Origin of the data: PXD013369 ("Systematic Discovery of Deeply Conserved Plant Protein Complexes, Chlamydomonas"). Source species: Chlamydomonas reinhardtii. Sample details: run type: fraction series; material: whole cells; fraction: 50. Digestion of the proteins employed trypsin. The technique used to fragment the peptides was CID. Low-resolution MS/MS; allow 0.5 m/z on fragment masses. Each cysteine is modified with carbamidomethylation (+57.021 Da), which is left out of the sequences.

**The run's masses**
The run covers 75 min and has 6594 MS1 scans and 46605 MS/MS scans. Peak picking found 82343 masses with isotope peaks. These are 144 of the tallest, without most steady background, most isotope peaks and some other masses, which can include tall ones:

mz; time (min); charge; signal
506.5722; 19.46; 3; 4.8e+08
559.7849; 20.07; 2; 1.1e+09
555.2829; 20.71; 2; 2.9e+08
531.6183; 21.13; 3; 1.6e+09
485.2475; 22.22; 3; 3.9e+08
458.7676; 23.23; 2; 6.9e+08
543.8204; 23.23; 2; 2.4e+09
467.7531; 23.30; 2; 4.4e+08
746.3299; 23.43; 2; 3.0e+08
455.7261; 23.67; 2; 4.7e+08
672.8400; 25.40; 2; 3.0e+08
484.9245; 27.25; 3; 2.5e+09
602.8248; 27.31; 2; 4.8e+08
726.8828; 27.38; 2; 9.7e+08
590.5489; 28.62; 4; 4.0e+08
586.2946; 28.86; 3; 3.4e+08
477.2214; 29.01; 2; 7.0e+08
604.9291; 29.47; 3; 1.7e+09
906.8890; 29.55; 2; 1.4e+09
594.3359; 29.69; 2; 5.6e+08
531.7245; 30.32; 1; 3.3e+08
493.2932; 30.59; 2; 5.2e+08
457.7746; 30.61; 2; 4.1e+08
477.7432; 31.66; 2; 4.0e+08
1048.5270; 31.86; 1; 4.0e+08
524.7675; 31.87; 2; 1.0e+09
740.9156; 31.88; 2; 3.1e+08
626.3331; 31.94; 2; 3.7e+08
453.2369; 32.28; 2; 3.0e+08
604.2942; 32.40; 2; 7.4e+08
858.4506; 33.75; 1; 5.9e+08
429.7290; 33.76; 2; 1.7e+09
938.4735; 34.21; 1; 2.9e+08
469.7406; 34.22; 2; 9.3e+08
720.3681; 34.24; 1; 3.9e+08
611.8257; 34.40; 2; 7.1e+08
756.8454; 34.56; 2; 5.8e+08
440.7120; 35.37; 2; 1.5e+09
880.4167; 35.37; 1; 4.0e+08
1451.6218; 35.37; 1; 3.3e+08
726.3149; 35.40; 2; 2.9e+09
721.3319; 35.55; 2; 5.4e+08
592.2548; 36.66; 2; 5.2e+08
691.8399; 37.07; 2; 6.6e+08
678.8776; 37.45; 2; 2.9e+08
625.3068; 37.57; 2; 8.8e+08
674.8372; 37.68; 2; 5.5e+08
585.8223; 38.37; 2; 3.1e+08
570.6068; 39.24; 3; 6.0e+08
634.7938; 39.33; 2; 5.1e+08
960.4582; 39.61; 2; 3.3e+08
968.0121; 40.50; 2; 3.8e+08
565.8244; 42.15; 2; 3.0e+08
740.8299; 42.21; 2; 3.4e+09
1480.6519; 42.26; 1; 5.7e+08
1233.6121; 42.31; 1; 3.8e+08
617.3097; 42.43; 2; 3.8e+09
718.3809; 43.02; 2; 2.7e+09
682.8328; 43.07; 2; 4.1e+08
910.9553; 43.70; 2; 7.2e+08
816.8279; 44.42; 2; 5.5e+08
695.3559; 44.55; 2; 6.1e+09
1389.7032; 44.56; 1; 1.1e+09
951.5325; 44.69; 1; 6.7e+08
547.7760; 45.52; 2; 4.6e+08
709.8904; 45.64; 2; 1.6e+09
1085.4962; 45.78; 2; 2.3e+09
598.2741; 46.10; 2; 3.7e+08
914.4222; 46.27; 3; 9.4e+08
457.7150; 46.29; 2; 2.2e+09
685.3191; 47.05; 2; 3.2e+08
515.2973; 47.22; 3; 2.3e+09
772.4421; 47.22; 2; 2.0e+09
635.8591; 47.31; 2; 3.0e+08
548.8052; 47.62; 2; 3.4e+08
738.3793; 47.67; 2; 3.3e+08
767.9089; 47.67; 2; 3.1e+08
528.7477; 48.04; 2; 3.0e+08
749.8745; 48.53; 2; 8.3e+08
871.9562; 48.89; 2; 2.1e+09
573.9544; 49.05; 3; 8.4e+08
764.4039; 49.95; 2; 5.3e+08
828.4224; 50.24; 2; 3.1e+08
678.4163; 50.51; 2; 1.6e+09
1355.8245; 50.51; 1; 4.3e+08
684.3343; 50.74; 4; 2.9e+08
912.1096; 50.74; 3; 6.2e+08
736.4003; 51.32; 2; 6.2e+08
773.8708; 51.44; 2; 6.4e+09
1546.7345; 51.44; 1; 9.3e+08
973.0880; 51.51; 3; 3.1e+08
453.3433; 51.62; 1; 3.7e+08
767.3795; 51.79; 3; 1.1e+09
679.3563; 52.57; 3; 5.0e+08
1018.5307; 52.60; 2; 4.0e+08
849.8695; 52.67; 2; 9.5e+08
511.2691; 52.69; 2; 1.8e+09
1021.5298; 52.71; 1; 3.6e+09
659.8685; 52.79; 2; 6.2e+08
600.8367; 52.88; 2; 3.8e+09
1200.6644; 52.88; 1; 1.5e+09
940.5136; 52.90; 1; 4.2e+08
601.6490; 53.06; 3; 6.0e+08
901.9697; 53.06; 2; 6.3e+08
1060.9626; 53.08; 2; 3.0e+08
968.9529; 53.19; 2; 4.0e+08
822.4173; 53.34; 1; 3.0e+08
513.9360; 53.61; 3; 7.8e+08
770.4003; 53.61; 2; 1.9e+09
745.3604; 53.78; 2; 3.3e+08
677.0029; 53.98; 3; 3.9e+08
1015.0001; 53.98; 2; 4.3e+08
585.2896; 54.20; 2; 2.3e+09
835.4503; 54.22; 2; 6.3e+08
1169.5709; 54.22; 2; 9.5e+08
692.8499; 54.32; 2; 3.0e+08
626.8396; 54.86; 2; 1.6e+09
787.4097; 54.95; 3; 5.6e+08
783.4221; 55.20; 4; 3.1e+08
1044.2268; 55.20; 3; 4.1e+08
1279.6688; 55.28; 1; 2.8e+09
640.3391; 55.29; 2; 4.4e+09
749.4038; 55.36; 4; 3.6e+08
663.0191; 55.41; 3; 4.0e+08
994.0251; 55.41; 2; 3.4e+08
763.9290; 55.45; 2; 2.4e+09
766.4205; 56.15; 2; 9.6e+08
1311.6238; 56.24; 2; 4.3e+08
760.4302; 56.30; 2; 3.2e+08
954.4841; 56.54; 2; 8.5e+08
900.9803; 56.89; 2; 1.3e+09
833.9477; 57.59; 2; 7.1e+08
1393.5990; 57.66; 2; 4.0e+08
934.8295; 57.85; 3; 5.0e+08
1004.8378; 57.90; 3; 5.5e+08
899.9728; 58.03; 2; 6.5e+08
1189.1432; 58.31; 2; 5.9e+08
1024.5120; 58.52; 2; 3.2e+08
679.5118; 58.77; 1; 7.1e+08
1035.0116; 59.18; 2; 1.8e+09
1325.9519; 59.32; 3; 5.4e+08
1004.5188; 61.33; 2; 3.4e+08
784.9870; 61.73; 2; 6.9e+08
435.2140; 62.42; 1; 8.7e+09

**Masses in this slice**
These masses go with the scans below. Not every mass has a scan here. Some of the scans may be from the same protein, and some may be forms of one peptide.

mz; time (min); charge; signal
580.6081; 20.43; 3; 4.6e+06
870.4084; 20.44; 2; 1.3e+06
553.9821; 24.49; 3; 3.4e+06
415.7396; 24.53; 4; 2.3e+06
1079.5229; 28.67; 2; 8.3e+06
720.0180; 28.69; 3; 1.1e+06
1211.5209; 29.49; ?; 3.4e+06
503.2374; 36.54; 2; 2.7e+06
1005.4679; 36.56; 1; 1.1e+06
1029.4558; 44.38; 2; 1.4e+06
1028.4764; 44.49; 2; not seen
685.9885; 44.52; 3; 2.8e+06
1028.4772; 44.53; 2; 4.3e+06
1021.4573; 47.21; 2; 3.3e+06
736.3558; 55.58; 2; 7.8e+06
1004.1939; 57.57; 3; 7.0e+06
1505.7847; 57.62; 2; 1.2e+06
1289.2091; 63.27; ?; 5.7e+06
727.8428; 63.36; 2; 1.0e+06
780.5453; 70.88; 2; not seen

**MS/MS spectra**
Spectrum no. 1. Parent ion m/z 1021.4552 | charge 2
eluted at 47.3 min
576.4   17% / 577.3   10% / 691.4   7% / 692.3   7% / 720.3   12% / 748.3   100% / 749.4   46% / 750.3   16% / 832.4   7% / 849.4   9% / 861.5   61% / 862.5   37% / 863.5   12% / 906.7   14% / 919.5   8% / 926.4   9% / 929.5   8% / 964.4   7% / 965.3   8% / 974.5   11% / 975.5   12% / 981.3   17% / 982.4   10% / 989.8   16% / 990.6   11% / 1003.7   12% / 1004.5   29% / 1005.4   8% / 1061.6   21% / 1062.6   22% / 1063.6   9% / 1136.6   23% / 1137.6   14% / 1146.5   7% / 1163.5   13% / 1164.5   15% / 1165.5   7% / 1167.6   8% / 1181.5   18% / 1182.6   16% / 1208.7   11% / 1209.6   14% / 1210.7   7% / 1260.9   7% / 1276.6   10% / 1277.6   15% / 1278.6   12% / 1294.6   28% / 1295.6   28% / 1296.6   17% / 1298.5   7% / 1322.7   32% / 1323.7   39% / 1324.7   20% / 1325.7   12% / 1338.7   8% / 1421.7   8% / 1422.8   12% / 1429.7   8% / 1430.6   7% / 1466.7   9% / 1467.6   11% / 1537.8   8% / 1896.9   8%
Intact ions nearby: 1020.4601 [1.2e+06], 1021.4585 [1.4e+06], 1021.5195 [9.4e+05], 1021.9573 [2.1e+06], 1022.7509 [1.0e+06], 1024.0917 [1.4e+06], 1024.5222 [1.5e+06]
Interpretation: VMDCDVNM(ox)SIIGDGCVIK
Match confidence: 99%
Source protein: Glucose-1-phosphate adenylyltransferase (STA6, Q9LLL6)
What each peak is:
576.4   17% = y5 / 577.3   10% = ? / 691.4   7% = y6 / 692.3   7% = ? / 720.3   12% = b6 / 748.3   100% = y7 / 749.4   46% = y7 13C / 750.3   16% = ? / 832.4   7% = ? / 849.4   9% = ? / 861.5   61% = y8 / 862.5   37% = y8 13C / 863.5   12% = ? / 906.7   14% = y16^2+ / 919.5   8% = ? / 926.4   9% = ? / 929.5   8% = ? / 964.4   7% = b8-NH3 / 965.3   8% = ? / 974.5   11% = y9 / 975.5   12% = ? / 981.3   17% = b8 / 982.4   10% = b8 13C / 989.8   16% = ? / 990.6   11% = ? / 1003.7   12% = ? / 1004.5   29% = ? / 1005.4   8% = ? / 1061.6   21% = y10 / 1062.6   22% = ? / 1063.6   9% = ? / 1136.6   23% = ? / 1137.6   14% = ? / 1146.5   7% = ? / 1163.5   13% = b10-H2O / 1164.5   15% = b10-NH3 / 1165.5   7% = b10-NH3 13C / 1167.6   8% = ? / 1181.5   18% = b10 / 1182.6   16% = b10 13C / 1208.7   11% = y11 / 1209.6   14% = ? / 1210.7   7% = ? / 1260.9   7% = ? / 1276.6   10% = b11-H2O / 1277.6   15% = b11-NH3 / 1278.6   12% = b11-NH3 13C / 1294.6   28% = b11 / 1295.6   28% = b11 13C / 1296.6   17% = ? / 1298.5   7% = ? / 1322.7   32% = y12 / 1323.7   39% = ? / 1324.7   20% = ? / 1325.7   12% = ? / 1338.7   8% = ? / 1421.7   8% = y13 / 1422.8   12% = ? / 1429.7   8% = ? / 1430.6   7% = ? / 1466.7   9% = b13 / 1467.6   11% = ? / 1537.8   8% = ? / 1896.9   8% = ?

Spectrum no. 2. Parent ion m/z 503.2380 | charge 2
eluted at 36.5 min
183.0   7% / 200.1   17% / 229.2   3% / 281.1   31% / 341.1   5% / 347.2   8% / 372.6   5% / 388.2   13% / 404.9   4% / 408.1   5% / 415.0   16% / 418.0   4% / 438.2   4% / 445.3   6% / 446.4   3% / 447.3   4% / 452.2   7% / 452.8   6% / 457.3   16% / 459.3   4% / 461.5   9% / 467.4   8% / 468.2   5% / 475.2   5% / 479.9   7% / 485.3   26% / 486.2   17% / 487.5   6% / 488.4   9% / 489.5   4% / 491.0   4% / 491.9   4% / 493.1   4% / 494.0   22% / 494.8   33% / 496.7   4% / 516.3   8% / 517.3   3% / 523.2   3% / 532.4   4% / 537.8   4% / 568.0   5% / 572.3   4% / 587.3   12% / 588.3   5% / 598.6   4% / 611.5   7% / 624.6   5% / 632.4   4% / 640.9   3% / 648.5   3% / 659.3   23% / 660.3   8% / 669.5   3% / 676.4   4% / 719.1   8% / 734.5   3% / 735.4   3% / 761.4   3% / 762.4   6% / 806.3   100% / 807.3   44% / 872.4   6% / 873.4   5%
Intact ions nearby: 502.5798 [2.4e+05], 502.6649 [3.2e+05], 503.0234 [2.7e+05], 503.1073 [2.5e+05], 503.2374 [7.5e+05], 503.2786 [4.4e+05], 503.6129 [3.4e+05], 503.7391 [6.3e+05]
Interpretation: AQFSFYDK
Match confidence: 95%
Source protein: Glucose-1-phosphate adenylyltransferase (STA6, Q9LLL6)
What each peak is:
183.0   7% = b2-NH3 / 200.1   17% = b2 / 229.2   3% = ? / 281.1   31% = ? / 341.1   5% = ? / 347.2   8% = b3 / 372.6   5% = ? / 388.2   13% = ? / 404.9   4% = ? / 408.1   5% = ? / 415.0   16% = ? / 418.0   4% = ? / 438.2   4% = ? / 445.3   6% = ? / 446.4   3% = ? / 447.3   4% = ? / 452.2   7% = ? / 452.8   6% = ? / 457.3   16% = ? / 459.3   4% = ? / 461.5   9% = ? / 467.4   8% = ? / 468.2   5% = ? / 475.2   5% = ? / 479.9   7% = ? / 485.3   26% = ? / 486.2   17% = ? / 487.5   6% = ? / 488.4   9% = ? / 489.5   4% = ? / 491.0   4% = ? / 491.9   4% = ? / 493.1   4% = ? / 494.0   22% = ? / 494.8   33% = ? / 496.7   4% = ? / 516.3   8% = ? / 517.3   3% = ? / 523.2   3% = ? / 532.4   4% = ? / 537.8   4% = ? / 568.0   5% = ? / 572.3   4% = y4 / 587.3   12% = ? / 588.3   5% = ? / 598.6   4% = ? / 611.5   7% = ? / 624.6   5% = ? / 632.4   4% = ? / 640.9   3% = ? / 648.5   3% = ? / 659.3   23% = y5 / 660.3   8% = y5 13C / 669.5   3% = ? / 676.4   4% = ? / 719.1   8% = ? / 734.5   3% = ? / 735.4   3% = ? / 761.4   3% = ? / 762.4   6% = ? / 806.3   100% = y6 / 807.3   44% = y6 13C / 872.4   6% = ? / 873.4   5% = ?

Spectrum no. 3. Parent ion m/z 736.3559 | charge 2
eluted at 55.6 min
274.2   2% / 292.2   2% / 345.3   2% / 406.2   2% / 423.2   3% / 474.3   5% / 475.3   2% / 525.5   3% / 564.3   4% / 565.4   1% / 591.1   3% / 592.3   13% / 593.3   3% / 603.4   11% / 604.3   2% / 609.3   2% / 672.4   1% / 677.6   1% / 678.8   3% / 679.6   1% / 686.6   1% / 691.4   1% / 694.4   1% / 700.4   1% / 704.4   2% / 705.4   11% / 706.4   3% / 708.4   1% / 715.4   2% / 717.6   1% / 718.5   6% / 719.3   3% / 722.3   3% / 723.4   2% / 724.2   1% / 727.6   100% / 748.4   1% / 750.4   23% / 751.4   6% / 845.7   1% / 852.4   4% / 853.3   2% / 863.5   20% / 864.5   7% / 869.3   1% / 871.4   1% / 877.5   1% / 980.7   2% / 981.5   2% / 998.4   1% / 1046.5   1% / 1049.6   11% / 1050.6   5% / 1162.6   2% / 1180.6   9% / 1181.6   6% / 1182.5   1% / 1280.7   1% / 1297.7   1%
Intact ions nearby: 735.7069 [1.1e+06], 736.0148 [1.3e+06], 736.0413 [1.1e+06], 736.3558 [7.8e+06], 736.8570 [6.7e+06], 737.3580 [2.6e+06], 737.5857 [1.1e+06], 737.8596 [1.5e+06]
Interpretation: QYMWLFEEAVR
Match confidence: 99%
Source protein: Glucose-1-phosphate adenylyltransferase (STA6, Q9LLL6)
What each peak is:
274.2   2% = ? / 292.2   2% = ? / 345.3   2% = y3 / 406.2   2% = ? / 423.2   3% = b3 / 474.3   5% = y4 / 475.3   2% = y4 13C / 525.5   3% = y8^2+ / 564.3   4% = ? / 565.4   1% = ? / 591.1   3% = ? / 592.3   13% = b4-NH3 / 593.3   3% = b4-NH3 13C / 603.4   11% = y5 / 604.3   2% = y5 13C / 609.3   2% = ? / 672.4   1% = ? / 677.6   1% = ? / 678.8   3% = ? / 679.6   1% = ? / 686.6   1% = ? / 691.4   1% = ? / 694.4   1% = ? / 700.4   1% = ? / 704.4   2% = ? / 705.4   11% = b5-NH3 / 706.4   3% = b5-NH3 13C / 708.4   1% = ? / 715.4   2% = ? / 717.6   1% = ? / 718.5   6% = ? / 719.3   3% = ? / 722.3   3% = b5 / 723.4   2% = b5 13C / 724.2   1% = ? / 727.6   100% = parent-H2O^2+ / 748.4   1% = ? / 750.4   23% = y6 / 751.4   6% = y6 13C / 845.7   1% = ? / 852.4   4% = b6-NH3 / 853.3   2% = b6-NH3 13C / 863.5   20% = y7 / 864.5   7% = y7 13C / 869.3   1% = ? / 871.4   1% = ? / 877.5   1% = ? / 980.7   2% = ? / 981.5   2% = ? / 998.4   1% = ? / 1046.5   1% = ? / 1049.6   11% = y8 / 1050.6   5% = y8 13C / 1162.6   2% = ? / 1180.6   9% = y9 / 1181.6   6% = ? / 1182.5   1% = ? / 1280.7   1% = ? / 1297.7   1% = ?

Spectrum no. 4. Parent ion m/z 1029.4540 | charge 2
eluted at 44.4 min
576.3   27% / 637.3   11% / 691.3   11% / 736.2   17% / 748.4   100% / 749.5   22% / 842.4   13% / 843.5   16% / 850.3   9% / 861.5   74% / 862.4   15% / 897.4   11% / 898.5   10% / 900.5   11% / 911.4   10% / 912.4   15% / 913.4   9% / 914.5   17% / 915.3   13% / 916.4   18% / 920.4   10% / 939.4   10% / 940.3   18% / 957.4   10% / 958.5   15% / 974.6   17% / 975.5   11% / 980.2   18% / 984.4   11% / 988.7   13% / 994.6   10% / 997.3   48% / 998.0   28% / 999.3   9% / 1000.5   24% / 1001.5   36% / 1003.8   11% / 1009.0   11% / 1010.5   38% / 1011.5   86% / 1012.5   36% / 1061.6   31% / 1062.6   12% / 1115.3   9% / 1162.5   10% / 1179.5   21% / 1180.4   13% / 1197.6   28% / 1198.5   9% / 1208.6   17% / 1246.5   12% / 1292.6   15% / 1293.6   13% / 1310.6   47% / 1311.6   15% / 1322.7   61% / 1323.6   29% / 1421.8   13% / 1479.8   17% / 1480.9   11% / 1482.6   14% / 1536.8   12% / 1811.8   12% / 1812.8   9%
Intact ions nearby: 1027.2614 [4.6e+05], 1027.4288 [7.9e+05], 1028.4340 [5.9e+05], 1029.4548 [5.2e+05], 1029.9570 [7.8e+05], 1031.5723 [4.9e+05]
Against scan 1, this peptide measures about 16.00 Da heavier. The peaks in common include that scan's y6, y7, y8, y9, y10, y11, y12 and y13. Moved by the same mass: that scan's b6 to 736.2, b8 to 997.3, b10 to 1197.6, b11 to 1310.6, b13 to 1482.6.
Interpretation: VM(ox)DCDVNM(ox)SIIGDGCVIK
Match confidence: 99%
Source protein: Glucose-1-phosphate adenylyltransferase (STA6, Q9LLL6)
What each peak is:
576.3   27% = y5 / 637.3   11% = b5 / 691.3   11% = y6 / 736.2   17% = b6 / 748.4   100% = y7 / 749.5   22% = y7 13C / 842.4   13% = ? / 843.5   16% = y8-H2O / 850.3   9% = b7 / 861.5   74% = y8 / 862.4   15% = y8 13C / 897.4   11% = ? / 898.5   10% = ? / 900.5   11% = ? / 911.4   10% = ? / 912.4   15% = ? / 913.4   9% = ? / 914.5   17% = ? / 915.3   13% = ? / 916.4   18% = ? / 920.4   10% = ? / 939.4   10% = ? / 940.3   18% = ? / 957.4   10% = ? / 958.5   15% = ? / 974.6   17% = y9 / 975.5   11% = y9 13C / 980.2   18% = y17^2+ or b8-NH3 / 984.4   11% = ? / 988.7   13% = ? / 994.6   10% = ? / 997.3   48% = b8 / 998.0   28% = ? / 999.3   9% = ? / 1000.5   24% = ? / 1001.5   36% = ? / 1003.8   11% = ? / 1009.0   11% = ? / 1010.5   38% = ? / 1011.5   86% = ? / 1012.5   36% = ? / 1061.6   31% = y10 / 1062.6   12% = y10 13C / 1115.3   9% = ? / 1162.5   10% = ? / 1179.5   21% = b10-H2O / 1180.4   13% = ? / 1197.6   28% = b10 / 1198.5   9% = b10 13C / 1208.6   17% = y11 / 1246.5   12% = ? / 1292.6   15% = b11-H2O / 1293.6   13% = ? / 1310.6   47% = b11 / 1311.6   15% = b11 13C / 1322.7   61% = y12 / 1323.6   29% = y12 13C / 1421.8   13% = y13 / 1479.8   17% = ? / 1480.9   11% = ? / 1482.6   14% = b13 / 1536.8   12% = y14 / 1811.8   12% = y16 / 1812.8   9% = y16 13C

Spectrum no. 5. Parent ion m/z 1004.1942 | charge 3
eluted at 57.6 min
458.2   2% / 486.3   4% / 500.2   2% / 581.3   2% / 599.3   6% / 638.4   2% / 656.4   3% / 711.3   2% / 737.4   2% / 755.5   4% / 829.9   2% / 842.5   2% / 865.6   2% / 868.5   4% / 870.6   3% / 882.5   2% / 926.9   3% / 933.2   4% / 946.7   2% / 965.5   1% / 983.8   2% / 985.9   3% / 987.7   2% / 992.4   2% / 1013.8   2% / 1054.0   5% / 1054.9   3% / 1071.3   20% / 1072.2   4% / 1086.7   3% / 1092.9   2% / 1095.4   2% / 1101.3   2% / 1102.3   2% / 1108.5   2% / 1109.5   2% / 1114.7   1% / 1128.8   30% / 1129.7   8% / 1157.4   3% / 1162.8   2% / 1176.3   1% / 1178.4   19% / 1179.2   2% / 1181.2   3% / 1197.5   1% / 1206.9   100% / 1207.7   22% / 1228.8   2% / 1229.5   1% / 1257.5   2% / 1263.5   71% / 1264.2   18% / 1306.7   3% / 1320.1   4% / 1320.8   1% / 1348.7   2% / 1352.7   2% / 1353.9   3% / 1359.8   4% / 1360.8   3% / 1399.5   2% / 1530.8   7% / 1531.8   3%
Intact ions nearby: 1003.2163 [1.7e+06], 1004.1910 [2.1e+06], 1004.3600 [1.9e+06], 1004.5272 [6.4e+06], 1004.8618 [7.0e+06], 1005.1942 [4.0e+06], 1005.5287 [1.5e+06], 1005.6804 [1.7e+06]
Interpretation: VDTGILGVDPATAAAKPYIASMGIYVMSAK
Match confidence: 99%
Source protein: Glucose-1-phosphate adenylyltransferase (STA6, Q9LLL6)
What each peak is:
458.2   2% = ? / 486.3   4% = b5 / 500.2   2% = ? / 581.3   2% = ? / 599.3   6% = b6 / 638.4   2% = ? / 656.4   3% = b7 / 711.3   2% = ? / 737.4   2% = ? / 755.5   4% = b8 / 829.9   2% = ? / 842.5   2% = ? / 865.6   2% = ? / 868.5   4% = y8 / 870.6   3% = b9 / 882.5   2% = ? / 926.9   3% = ? / 933.2   4% = ? / 946.7   2% = ? / 965.5   1% = ? / 983.8   2% = ? / 985.9   3% = ? / 987.7   2% = ? / 992.4   2% = ? / 1013.8   2% = ? / 1054.0   5% = ? / 1054.9   3% = ? / 1071.3   20% = y21^2+ / 1072.2   4% = ? / 1086.7   3% = y10 / 1092.9   2% = ? / 1095.4   2% = ? / 1101.3   2% = ? / 1102.3   2% = ? / 1108.5   2% = ? / 1109.5   2% = ? / 1114.7   1% = ? / 1128.8   30% = y22^2+ / 1129.7   8% = ? / 1157.4   3% = ? / 1162.8   2% = ? / 1176.3   1% = ? / 1178.4   19% = y23^2+ / 1179.2   2% = ? / 1181.2   3% = ? / 1197.5   1% = ? / 1206.9   100% = y24^2+ / 1207.7   22% = ? / 1228.8   2% = ? / 1229.5   1% = ? / 1257.5   2% = ? / 1263.5   71% = y25^2+ / 1264.2   18% = ? / 1306.7   3% = ? / 1320.1   4% = y26^2+ / 1320.8   1% = ? / 1348.7   2% = ? / 1352.7   2% = ? / 1353.9   3% = b27^2+ / 1359.8   4% = ? / 1360.8   3% = ? / 1399.5   2% = ? / 1530.8   7% = y14 / 1531.8   3% = y14 13C

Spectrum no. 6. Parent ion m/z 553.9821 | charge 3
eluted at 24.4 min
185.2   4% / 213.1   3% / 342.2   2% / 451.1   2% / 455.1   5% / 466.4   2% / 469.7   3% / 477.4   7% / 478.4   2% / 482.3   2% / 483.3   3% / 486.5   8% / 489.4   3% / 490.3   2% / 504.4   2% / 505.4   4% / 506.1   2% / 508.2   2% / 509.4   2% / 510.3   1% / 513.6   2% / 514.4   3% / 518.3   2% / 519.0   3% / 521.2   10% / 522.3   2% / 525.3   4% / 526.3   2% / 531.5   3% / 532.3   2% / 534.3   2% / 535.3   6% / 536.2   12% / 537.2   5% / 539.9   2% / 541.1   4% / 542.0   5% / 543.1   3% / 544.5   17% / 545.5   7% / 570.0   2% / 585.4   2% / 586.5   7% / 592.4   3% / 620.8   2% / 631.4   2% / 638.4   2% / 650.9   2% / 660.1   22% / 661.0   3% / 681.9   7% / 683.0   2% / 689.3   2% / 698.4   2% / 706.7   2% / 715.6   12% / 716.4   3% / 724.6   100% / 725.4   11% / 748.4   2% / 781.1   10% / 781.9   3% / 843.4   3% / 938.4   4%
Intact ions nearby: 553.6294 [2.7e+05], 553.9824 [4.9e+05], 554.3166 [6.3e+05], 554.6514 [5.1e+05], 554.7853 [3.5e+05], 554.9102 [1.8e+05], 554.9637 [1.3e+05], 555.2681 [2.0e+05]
Interpretation: VIEFAEKPKGEALTK
Match confidence: 98%
Source protein: Glucose-1-phosphate adenylyltransferase (STA6, Q9LLL6)
What each peak is:
185.2   4% = a2 / 213.1   3% = b2 / 342.2   2% = ? / 451.1   2% = ? / 455.1   5% = ? / 466.4   2% = ? / 469.7   3% = ? / 477.4   7% = ? / 478.4   2% = ? / 482.3   2% = ? / 483.3   3% = ? / 486.5   8% = y9^2+ / 489.4   3% = b4 / 490.3   2% = ? / 504.4   2% = ? / 505.4   4% = ? / 506.1   2% = ? / 508.2   2% = ? / 509.4   2% = ? / 510.3   1% = ? / 513.6   2% = ? / 514.4   3% = ? / 518.3   2% = ? / 519.0   3% = ? / 521.2   10% = y14^3+ / 522.3   2% = ? / 525.3   4% = ? / 526.3   2% = ? / 531.5   3% = ? / 532.3   2% = ? / 534.3   2% = ? / 535.3   6% = ? / 536.2   12% = ? / 537.2   5% = ? / 539.9   2% = ? / 541.1   4% = ? / 542.0   5% = ? / 543.1   3% = ? / 544.5   17% = y5-NH3 / 545.5   7% = y5-NH3 13C / 570.0   2% = ? / 585.4   2% = ? / 586.5   7% = y11^2+ / 592.4   3% = ? / 620.8   2% = ? / 631.4   2% = ? / 638.4   2% = ? / 650.9   2% = ? / 660.1   22% = y12^2+ / 661.0   3% = ? / 681.9   7% = ? / 683.0   2% = ? / 689.3   2% = b6 / 698.4   2% = ? / 706.7   2% = ? / 715.6   12% = y13-H2O^2+ / 716.4   3% = ? / 724.6   100% = y13^2+ / 725.4   11% = ? / 748.4   2% = ? / 781.1   10% = y14^2+ / 781.9   3% = ? / 843.4   3% = y8 / 938.4   4% = ?

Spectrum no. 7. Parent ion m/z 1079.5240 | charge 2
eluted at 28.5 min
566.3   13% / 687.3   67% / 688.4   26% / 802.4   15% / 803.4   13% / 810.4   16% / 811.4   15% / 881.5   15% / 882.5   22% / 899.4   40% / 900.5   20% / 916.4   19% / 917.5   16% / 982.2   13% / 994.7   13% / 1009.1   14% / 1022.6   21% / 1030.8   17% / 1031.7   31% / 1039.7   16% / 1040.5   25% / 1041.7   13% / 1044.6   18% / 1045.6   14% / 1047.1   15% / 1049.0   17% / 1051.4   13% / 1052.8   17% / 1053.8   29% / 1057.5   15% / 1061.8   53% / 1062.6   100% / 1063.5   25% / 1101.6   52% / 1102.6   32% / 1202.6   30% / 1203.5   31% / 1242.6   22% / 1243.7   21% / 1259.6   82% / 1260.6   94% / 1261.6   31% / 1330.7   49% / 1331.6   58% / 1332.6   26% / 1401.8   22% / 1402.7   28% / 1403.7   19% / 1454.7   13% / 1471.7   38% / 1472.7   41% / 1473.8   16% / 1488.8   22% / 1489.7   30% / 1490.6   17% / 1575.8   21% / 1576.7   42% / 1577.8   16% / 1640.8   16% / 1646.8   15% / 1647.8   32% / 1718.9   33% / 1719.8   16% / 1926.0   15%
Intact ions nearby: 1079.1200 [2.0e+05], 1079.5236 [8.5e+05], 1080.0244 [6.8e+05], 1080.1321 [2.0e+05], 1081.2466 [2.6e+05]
Interpretation: VANGVAASSAAGTGQNDPAGDISK
Match confidence: 99%
Source protein: Glucose-1-phosphate adenylyltransferase (STA6, Q9LLL6)
What each peak is:
566.3   13% = b7-NH3 / 687.3   67% = y7 / 688.4   26% = y7 13C / 802.4   15% = y8 / 803.4   13% = ? / 810.4   16% = b10-H2O / 811.4   15% = ? / 881.5   15% = b11-H2O / 882.5   22% = b11-NH3 / 899.4   40% = b11 / 900.5   20% = b11 13C / 916.4   19% = y9 / 917.5   16% = ? / 982.2   13% = ? / 994.7   13% = y22^2+ / 1009.1   14% = ? / 1022.6   21% = ? / 1030.8   17% = ? / 1031.7   31% = ? / 1039.7   16% = ? / 1040.5   25% = b13-NH3 / 1041.7   13% = b13-NH3 13C / 1044.6   18% = y10 / 1045.6   14% = y10 13C / 1047.1   15% = ? / 1049.0   17% = ? / 1051.4   13% = ? / 1052.8   17% = ? / 1053.8   29% = ? / 1057.5   15% = b13 / 1061.8   53% = ? / 1062.6   100% = ? / 1063.5   25% = ? / 1101.6   52% = y11 / 1102.6   32% = y11 13C / 1202.6   30% = y12 / 1203.5   31% = ? / 1242.6   22% = b15 / 1243.7   21% = b15 13C / 1259.6   82% = y13 / 1260.6   94% = ? / 1261.6   31% = ? / 1330.7   49% = y14 / 1331.6   58% = ? / 1332.6   26% = ? / 1401.8   22% = y15 / 1402.7   28% = ? / 1403.7   19% = ? / 1454.7   13% = b17-NH3 / 1471.7   38% = b17 / 1472.7   41% = b17 13C / 1473.8   16% = ? / 1488.8   22% = y16 / 1489.7   30% = ? / 1490.6   17% = ? / 1575.8   21% = y17 / 1576.7   42% = ? / 1577.8   16% = ? / 1640.8   16% = ? / 1646.8   15% = y18 / 1647.8   32% = ? / 1718.9   33% = ? / 1719.8   16% = ? / 1926.0   15% = ?

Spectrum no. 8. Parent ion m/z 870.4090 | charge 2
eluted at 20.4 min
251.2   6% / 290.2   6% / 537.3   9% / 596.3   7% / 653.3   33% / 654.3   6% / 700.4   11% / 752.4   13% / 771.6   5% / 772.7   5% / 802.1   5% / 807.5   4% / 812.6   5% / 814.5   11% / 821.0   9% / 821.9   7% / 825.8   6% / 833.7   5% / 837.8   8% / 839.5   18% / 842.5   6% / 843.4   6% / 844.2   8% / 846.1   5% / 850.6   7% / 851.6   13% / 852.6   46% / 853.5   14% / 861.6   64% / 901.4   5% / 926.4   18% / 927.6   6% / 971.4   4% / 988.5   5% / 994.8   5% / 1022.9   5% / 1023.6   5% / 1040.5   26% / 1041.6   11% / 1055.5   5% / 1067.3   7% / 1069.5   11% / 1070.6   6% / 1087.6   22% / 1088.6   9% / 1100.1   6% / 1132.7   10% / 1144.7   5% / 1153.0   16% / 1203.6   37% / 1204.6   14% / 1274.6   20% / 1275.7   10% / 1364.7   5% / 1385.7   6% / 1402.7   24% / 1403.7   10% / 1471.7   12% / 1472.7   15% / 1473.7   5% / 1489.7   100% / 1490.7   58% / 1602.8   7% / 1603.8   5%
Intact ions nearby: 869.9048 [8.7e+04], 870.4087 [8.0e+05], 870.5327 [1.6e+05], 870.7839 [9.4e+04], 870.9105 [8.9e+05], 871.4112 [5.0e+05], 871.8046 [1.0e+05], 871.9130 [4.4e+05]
Interpretation: HLSQAYNSSVGGYNSR
Match confidence: 99%
Source protein: Glucose-1-phosphate adenylyltransferase (STA6, Q9LLL6)
What each peak is:
251.2   6% = b2 / 290.2   6% = ? / 537.3   9% = b5 / 596.3   7% = y5 / 653.3   33% = y6 / 654.3   6% = y6 13C / 700.4   11% = b6 / 752.4   13% = y7 / 771.6   5% = ? / 772.7   5% = ? / 802.1   5% = y15^2+ / 807.5   4% = ? / 812.6   5% = ? / 814.5   11% = b7 / 821.0   9% = ? / 821.9   7% = ? / 825.8   6% = ? / 833.7   5% = ? / 837.8   8% = ? / 839.5   18% = y8 / 842.5   6% = ? / 843.4   6% = ? / 844.2   8% = ? / 846.1   5% = ? / 850.6   7% = ? / 851.6   13% = ? / 852.6   46% = ? / 853.5   14% = ? / 861.6   64% = parent-H2O^2+ / 901.4   5% = b8 / 926.4   18% = y9 / 927.6   6% = y9 13C / 971.4   4% = b9-NH3 / 988.5   5% = b9 / 994.8   5% = ? / 1022.9   5% = ? / 1023.6   5% = y10-NH3 / 1040.5   26% = y10 / 1041.6   11% = y10 13C / 1055.5   5% = ? / 1067.3   7% = ? / 1069.5   11% = b10-H2O / 1070.6   6% = ? / 1087.6   22% = b10 / 1088.6   9% = b10 13C / 1100.1   6% = ? / 1132.7   10% = ? / 1144.7   5% = b11 / 1153.0   16% = ? / 1203.6   37% = y11 / 1204.6   14% = y11 13C / 1274.6   20% = y12 / 1275.7   10% = y12 13C / 1364.7   5% = b13 / 1385.7   6% = y13-NH3 / 1402.7   24% = y13 / 1403.7   10% = y13 13C / 1471.7   12% = y14-H2O / 1472.7   15% = y14-NH3 / 1473.7   5% = y14-NH3 13C / 1489.7   100% = y14 / 1490.7   58% = y14 13C / 1602.8   7% = y15 / 1603.8   5% = y15 13C

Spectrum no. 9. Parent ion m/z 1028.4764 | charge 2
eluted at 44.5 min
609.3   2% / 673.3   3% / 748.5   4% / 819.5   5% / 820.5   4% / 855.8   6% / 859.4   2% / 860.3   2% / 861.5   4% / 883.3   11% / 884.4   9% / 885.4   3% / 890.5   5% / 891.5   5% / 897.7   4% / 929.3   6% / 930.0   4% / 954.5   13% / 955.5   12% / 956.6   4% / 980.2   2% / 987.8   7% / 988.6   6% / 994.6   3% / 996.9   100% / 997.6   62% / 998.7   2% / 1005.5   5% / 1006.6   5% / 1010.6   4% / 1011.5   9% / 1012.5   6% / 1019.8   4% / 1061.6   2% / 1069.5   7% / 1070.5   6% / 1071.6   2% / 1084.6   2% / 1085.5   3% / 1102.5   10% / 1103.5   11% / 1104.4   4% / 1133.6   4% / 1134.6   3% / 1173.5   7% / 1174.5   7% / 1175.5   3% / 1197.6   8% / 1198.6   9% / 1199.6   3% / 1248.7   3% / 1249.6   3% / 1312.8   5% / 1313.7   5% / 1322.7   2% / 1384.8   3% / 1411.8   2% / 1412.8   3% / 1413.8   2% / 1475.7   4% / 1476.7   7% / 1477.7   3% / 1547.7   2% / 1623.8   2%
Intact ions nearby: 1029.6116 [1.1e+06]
Interpretation: AQFSFYDKDAPIYTM(ox)SR
Match confidence: 99%
Source protein: Glucose-1-phosphate adenylyltransferase (STA6, Q9LLL6)
What each peak is:
609.3   2% = ? / 673.3   3% = y5 / 748.5   4% = ? / 819.5   5% = ? / 820.5   4% = ? / 855.8   6% = ? / 859.4   2% = b7 / 860.3   2% = ? / 861.5   4% = ? / 883.3   11% = y7 / 884.4   9% = ? / 885.4   3% = ? / 890.5   5% = ? / 891.5   5% = ? / 897.7   4% = ? / 929.3   6% = ? / 930.0   4% = ? / 954.5   13% = y8 / 955.5   12% = ? / 956.6   4% = ? / 980.2   2% = ? / 987.8   7% = ? / 988.6   6% = ? / 994.6   3% = ? / 996.9   100% = ? / 997.6   62% = ? / 998.7   2% = ? / 1005.5   5% = ? / 1006.6   5% = ? / 1010.6   4% = ? / 1011.5   9% = ? / 1012.5   6% = ? / 1019.8   4% = ? / 1061.6   2% = ? / 1069.5   7% = y9 / 1070.5   6% = ? / 1071.6   2% = ? / 1084.6   2% = ? / 1085.5   3% = b9-NH3 / 1102.5   10% = b9 / 1103.5   11% = ? / 1104.4   4% = ? / 1133.6   4% = ? / 1134.6   3% = ? / 1173.5   7% = b10 / 1174.5   7% = ? / 1175.5   3% = ? / 1197.6   8% = y10 / 1198.6   9% = ? / 1199.6   3% = ? / 1248.7   3% = ? / 1249.6   3% = ? / 1312.8   5% = ? / 1313.7   5% = ? / 1322.7   2% = ? / 1384.8   3% = ? / 1411.8   2% = ? / 1412.8   3% = ? / 1413.8   2% = ? / 1475.7   4% = y12 / 1476.7   7% = ? / 1477.7   3% = ? / 1547.7   2% = ? / 1623.8   2% = ?

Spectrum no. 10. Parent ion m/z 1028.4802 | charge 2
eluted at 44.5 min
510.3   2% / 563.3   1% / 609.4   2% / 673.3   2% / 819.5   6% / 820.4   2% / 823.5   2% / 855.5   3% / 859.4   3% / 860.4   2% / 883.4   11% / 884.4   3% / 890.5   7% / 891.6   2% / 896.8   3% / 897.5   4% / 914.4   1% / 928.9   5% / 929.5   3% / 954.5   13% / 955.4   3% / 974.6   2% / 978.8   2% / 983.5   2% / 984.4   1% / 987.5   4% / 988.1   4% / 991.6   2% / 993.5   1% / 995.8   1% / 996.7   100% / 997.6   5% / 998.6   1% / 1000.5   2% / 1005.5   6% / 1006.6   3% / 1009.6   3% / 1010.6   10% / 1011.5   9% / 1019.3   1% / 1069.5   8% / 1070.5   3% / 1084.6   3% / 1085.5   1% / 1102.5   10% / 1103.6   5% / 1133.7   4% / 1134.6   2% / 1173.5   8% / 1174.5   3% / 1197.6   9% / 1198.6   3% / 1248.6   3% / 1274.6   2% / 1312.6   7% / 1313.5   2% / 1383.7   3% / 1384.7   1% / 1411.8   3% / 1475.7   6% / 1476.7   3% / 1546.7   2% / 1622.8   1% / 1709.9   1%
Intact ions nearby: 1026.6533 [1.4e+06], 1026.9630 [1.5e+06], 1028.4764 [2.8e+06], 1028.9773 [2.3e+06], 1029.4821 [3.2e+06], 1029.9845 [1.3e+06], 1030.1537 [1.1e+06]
Same precursor as scan 9 and at about the same time. The peaks in common include that scan's b9, b10, y5, y7, y8, y9, y10 and y12.
Interpretation: AQFSFYDKDAPIYTM(ox)SR
Match confidence: 99%
Source protein: Glucose-1-phosphate adenylyltransferase (STA6, Q9LLL6)
What each peak is:
510.3   2% = ? / 563.3   1% = b5-H2O / 609.4   2% = ? / 673.3   2% = y5 / 819.5   6% = ? / 820.4   2% = ? / 823.5   2% = ? / 855.5   3% = y14^2+ / 859.4   3% = b7 / 860.4   2% = b7 13C / 883.4   11% = y7 / 884.4   3% = y7 13C / 890.5   7% = ? / 891.6   2% = ? / 896.8   3% = ? / 897.5   4% = ? / 914.4   1% = ? / 928.9   5% = y15^2+ / 929.5   3% = ? / 954.5   13% = y8 / 955.4   3% = y8 13C / 974.6   2% = ? / 978.8   2% = ? / 983.5   2% = ? / 984.4   1% = ? / 987.5   4% = b8 / 988.1   4% = ? / 991.6   2% = ? / 993.5   1% = ? / 995.8   1% = ? / 996.7   100% = ? / 997.6   5% = ? / 998.6   1% = ? / 1000.5   2% = ? / 1005.5   6% = ? / 1006.6   3% = ? / 1009.6   3% = ? / 1010.6   10% = ? / 1011.5   9% = ? / 1019.3   1% = ? / 1069.5   8% = y9 / 1070.5   3% = y9 13C / 1084.6   3% = b9-H2O / 1085.5   1% = ? / 1102.5   10% = b9 / 1103.6   5% = b9 13C / 1133.7   4% = ? / 1134.6   2% = ? / 1173.5   8% = b10 / 1174.5   3% = b10 13C / 1197.6   9% = y10 / 1198.6   3% = y10 13C / 1248.6   3% = ? / 1274.6   2% = ? / 1312.6   7% = y11 / 1313.5   2% = y11 13C / 1383.7   3% = b12 / 1384.7   1% = b12 13C / 1411.8   3% = ? / 1475.7   6% = y12 / 1476.7   3% = y12 13C / 1546.7   2% = b13 / 1622.8   1% = ? / 1709.9   1% = ?

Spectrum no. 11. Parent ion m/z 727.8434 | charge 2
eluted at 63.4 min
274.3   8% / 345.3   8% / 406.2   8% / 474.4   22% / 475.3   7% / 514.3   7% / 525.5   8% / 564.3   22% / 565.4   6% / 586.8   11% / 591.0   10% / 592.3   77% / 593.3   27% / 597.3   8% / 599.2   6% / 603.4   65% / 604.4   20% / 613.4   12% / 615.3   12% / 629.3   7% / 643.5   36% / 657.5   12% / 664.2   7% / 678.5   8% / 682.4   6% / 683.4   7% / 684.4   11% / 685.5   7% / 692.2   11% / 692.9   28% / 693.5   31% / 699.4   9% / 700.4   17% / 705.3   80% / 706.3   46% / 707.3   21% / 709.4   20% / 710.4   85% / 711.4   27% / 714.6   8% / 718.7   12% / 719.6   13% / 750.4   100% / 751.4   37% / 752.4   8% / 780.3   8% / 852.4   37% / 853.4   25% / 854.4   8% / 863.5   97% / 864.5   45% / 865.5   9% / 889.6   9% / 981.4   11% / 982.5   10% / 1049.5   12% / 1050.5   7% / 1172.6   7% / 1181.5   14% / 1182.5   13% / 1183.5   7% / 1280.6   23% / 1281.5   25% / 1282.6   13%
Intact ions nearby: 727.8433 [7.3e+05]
Relative to scan 3, the neutral mass is about 17.03 Da lighter. The peaks in common include scan 3's y3, y4, y5, y6, y7, y8 and y8^2+. Moved by the same mass: that scan's b3 to 406.2, b5 to 705.3.
Interpretation: (pyro)-QYMWLFEEAVR
Match confidence: 99%
Source protein: Glucose-1-phosphate adenylyltransferase (STA6, Q9LLL6)
What each peak is:
274.3   8% = y2 / 345.3   8% = y3 / 406.2   8% = b3 / 474.4   22% = y4 / 475.3   7% = y4 13C / 514.3   7% = ? / 525.5   8% = y8^2+ / 564.3   22% = a4 / 565.4   6% = ? / 586.8   11% = ? / 591.0   10% = y9^2+ / 592.3   77% = b4 / 593.3   27% = b4 13C / 597.3   8% = ? / 599.2   6% = ? / 603.4   65% = y5 / 604.4   20% = y5 13C / 613.4   12% = ? / 615.3   12% = ? / 629.3   7% = ? / 643.5   36% = ? / 657.5   12% = ? / 664.2   7% = ? / 678.5   8% = ? / 682.4   6% = ? / 683.4   7% = ? / 684.4   11% = ? / 685.5   7% = ? / 692.2   11% = ? / 692.9   28% = ? / 693.5   31% = ? / 699.4   9% = ? / 700.4   17% = ? / 705.3   80% = b5 / 706.3   46% = b5 13C / 707.3   21% = ? / 709.4   20% = ? / 710.4   85% = ? / 711.4   27% = ? / 714.6   8% = ? / 718.7   12% = parent-H2O^2+ / 719.6   13% = ? / 750.4   100% = y6 / 751.4   37% = y6 13C / 752.4   8% = ? / 780.3   8% = ? / 852.4   37% = b6 / 853.4   25% = b6 13C / 854.4   8% = ? / 863.5   97% = y7 / 864.5   45% = y7 13C / 865.5   9% = ? / 889.6   9% = ? / 981.4   11% = b7 / 982.5   10% = ? / 1049.5   12% = y8 / 1050.5   7% = y8 13C / 1172.6   7% = ? / 1181.5   14% = b9 / 1182.5   13% = ? / 1183.5   7% = ? / 1280.6   23% = b10 / 1281.5   25% = ? / 1282.6   13% = ?

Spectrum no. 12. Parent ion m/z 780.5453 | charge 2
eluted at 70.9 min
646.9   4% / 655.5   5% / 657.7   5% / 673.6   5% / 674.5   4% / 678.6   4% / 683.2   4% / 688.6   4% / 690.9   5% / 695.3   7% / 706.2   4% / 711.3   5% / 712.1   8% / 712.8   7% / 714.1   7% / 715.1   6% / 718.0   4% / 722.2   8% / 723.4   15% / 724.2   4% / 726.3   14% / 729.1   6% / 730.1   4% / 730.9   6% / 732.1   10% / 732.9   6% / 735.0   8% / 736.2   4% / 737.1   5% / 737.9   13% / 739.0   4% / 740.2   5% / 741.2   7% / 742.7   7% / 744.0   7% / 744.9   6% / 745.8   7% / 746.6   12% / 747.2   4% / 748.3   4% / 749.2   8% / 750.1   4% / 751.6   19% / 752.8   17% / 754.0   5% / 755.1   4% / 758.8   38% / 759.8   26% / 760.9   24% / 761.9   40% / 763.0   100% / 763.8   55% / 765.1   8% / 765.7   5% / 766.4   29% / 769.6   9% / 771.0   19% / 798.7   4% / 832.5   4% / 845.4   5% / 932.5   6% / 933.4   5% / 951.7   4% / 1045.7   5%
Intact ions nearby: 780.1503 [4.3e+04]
Interpretation: unassigned

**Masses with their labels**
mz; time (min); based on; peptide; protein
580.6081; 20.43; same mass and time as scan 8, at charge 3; HLSQAYNSSVGGYNSR; STA6
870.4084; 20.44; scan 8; HLSQAYNSSVGGYNSR; STA6
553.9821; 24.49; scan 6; VIEFAEKPKGEALTK; STA6
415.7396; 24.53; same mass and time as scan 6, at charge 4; VIEFAEKPKGEALTK; STA6
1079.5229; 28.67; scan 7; VANGVAASSAAGTGQNDPAGDISK; STA6
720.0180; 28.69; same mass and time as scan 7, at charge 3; VANGVAASSAAGTGQNDPAGDISK; STA6
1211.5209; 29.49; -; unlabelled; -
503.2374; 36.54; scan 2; AQFSFYDK; STA6
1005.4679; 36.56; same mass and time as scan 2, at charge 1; AQFSFYDK; STA6
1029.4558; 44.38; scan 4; VM(ox)DCDVNM(ox)SIIGDGCVIK; STA6
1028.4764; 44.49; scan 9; AQFSFYDKDAPIYTM(ox)SR; STA6
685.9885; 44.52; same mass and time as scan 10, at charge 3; AQFSFYDKDAPIYTM(ox)SR; STA6
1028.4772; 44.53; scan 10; AQFSFYDKDAPIYTM(ox)SR; STA6
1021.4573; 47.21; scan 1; VMDCDVNM(ox)SIIGDGCVIK; STA6
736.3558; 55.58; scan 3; QYMWLFEEAVR; STA6
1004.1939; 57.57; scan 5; VDTGILGVDPATAAAKPYIASMGIYVMSAK; STA6
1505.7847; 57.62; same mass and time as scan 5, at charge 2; VDTGILGVDPATAAAKPYIASMGIYVMSAK; STA6
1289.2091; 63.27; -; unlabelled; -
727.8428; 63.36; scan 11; (pyro)-QYMWLFEEAVR; STA6
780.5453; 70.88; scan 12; unlabelled; -

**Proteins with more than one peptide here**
- Scans 1, 2, 3, 4, 5, 6, 7, 8, 9, 10 and 11: 8 peptides of Glucose-1-phosphate adenylyltransferase (STA6, Q9LLL6). These scans cover residues 57-80, 145-160, 187-197, 256-270, 273-302, 364-380 and 387-404 of its 514 residues.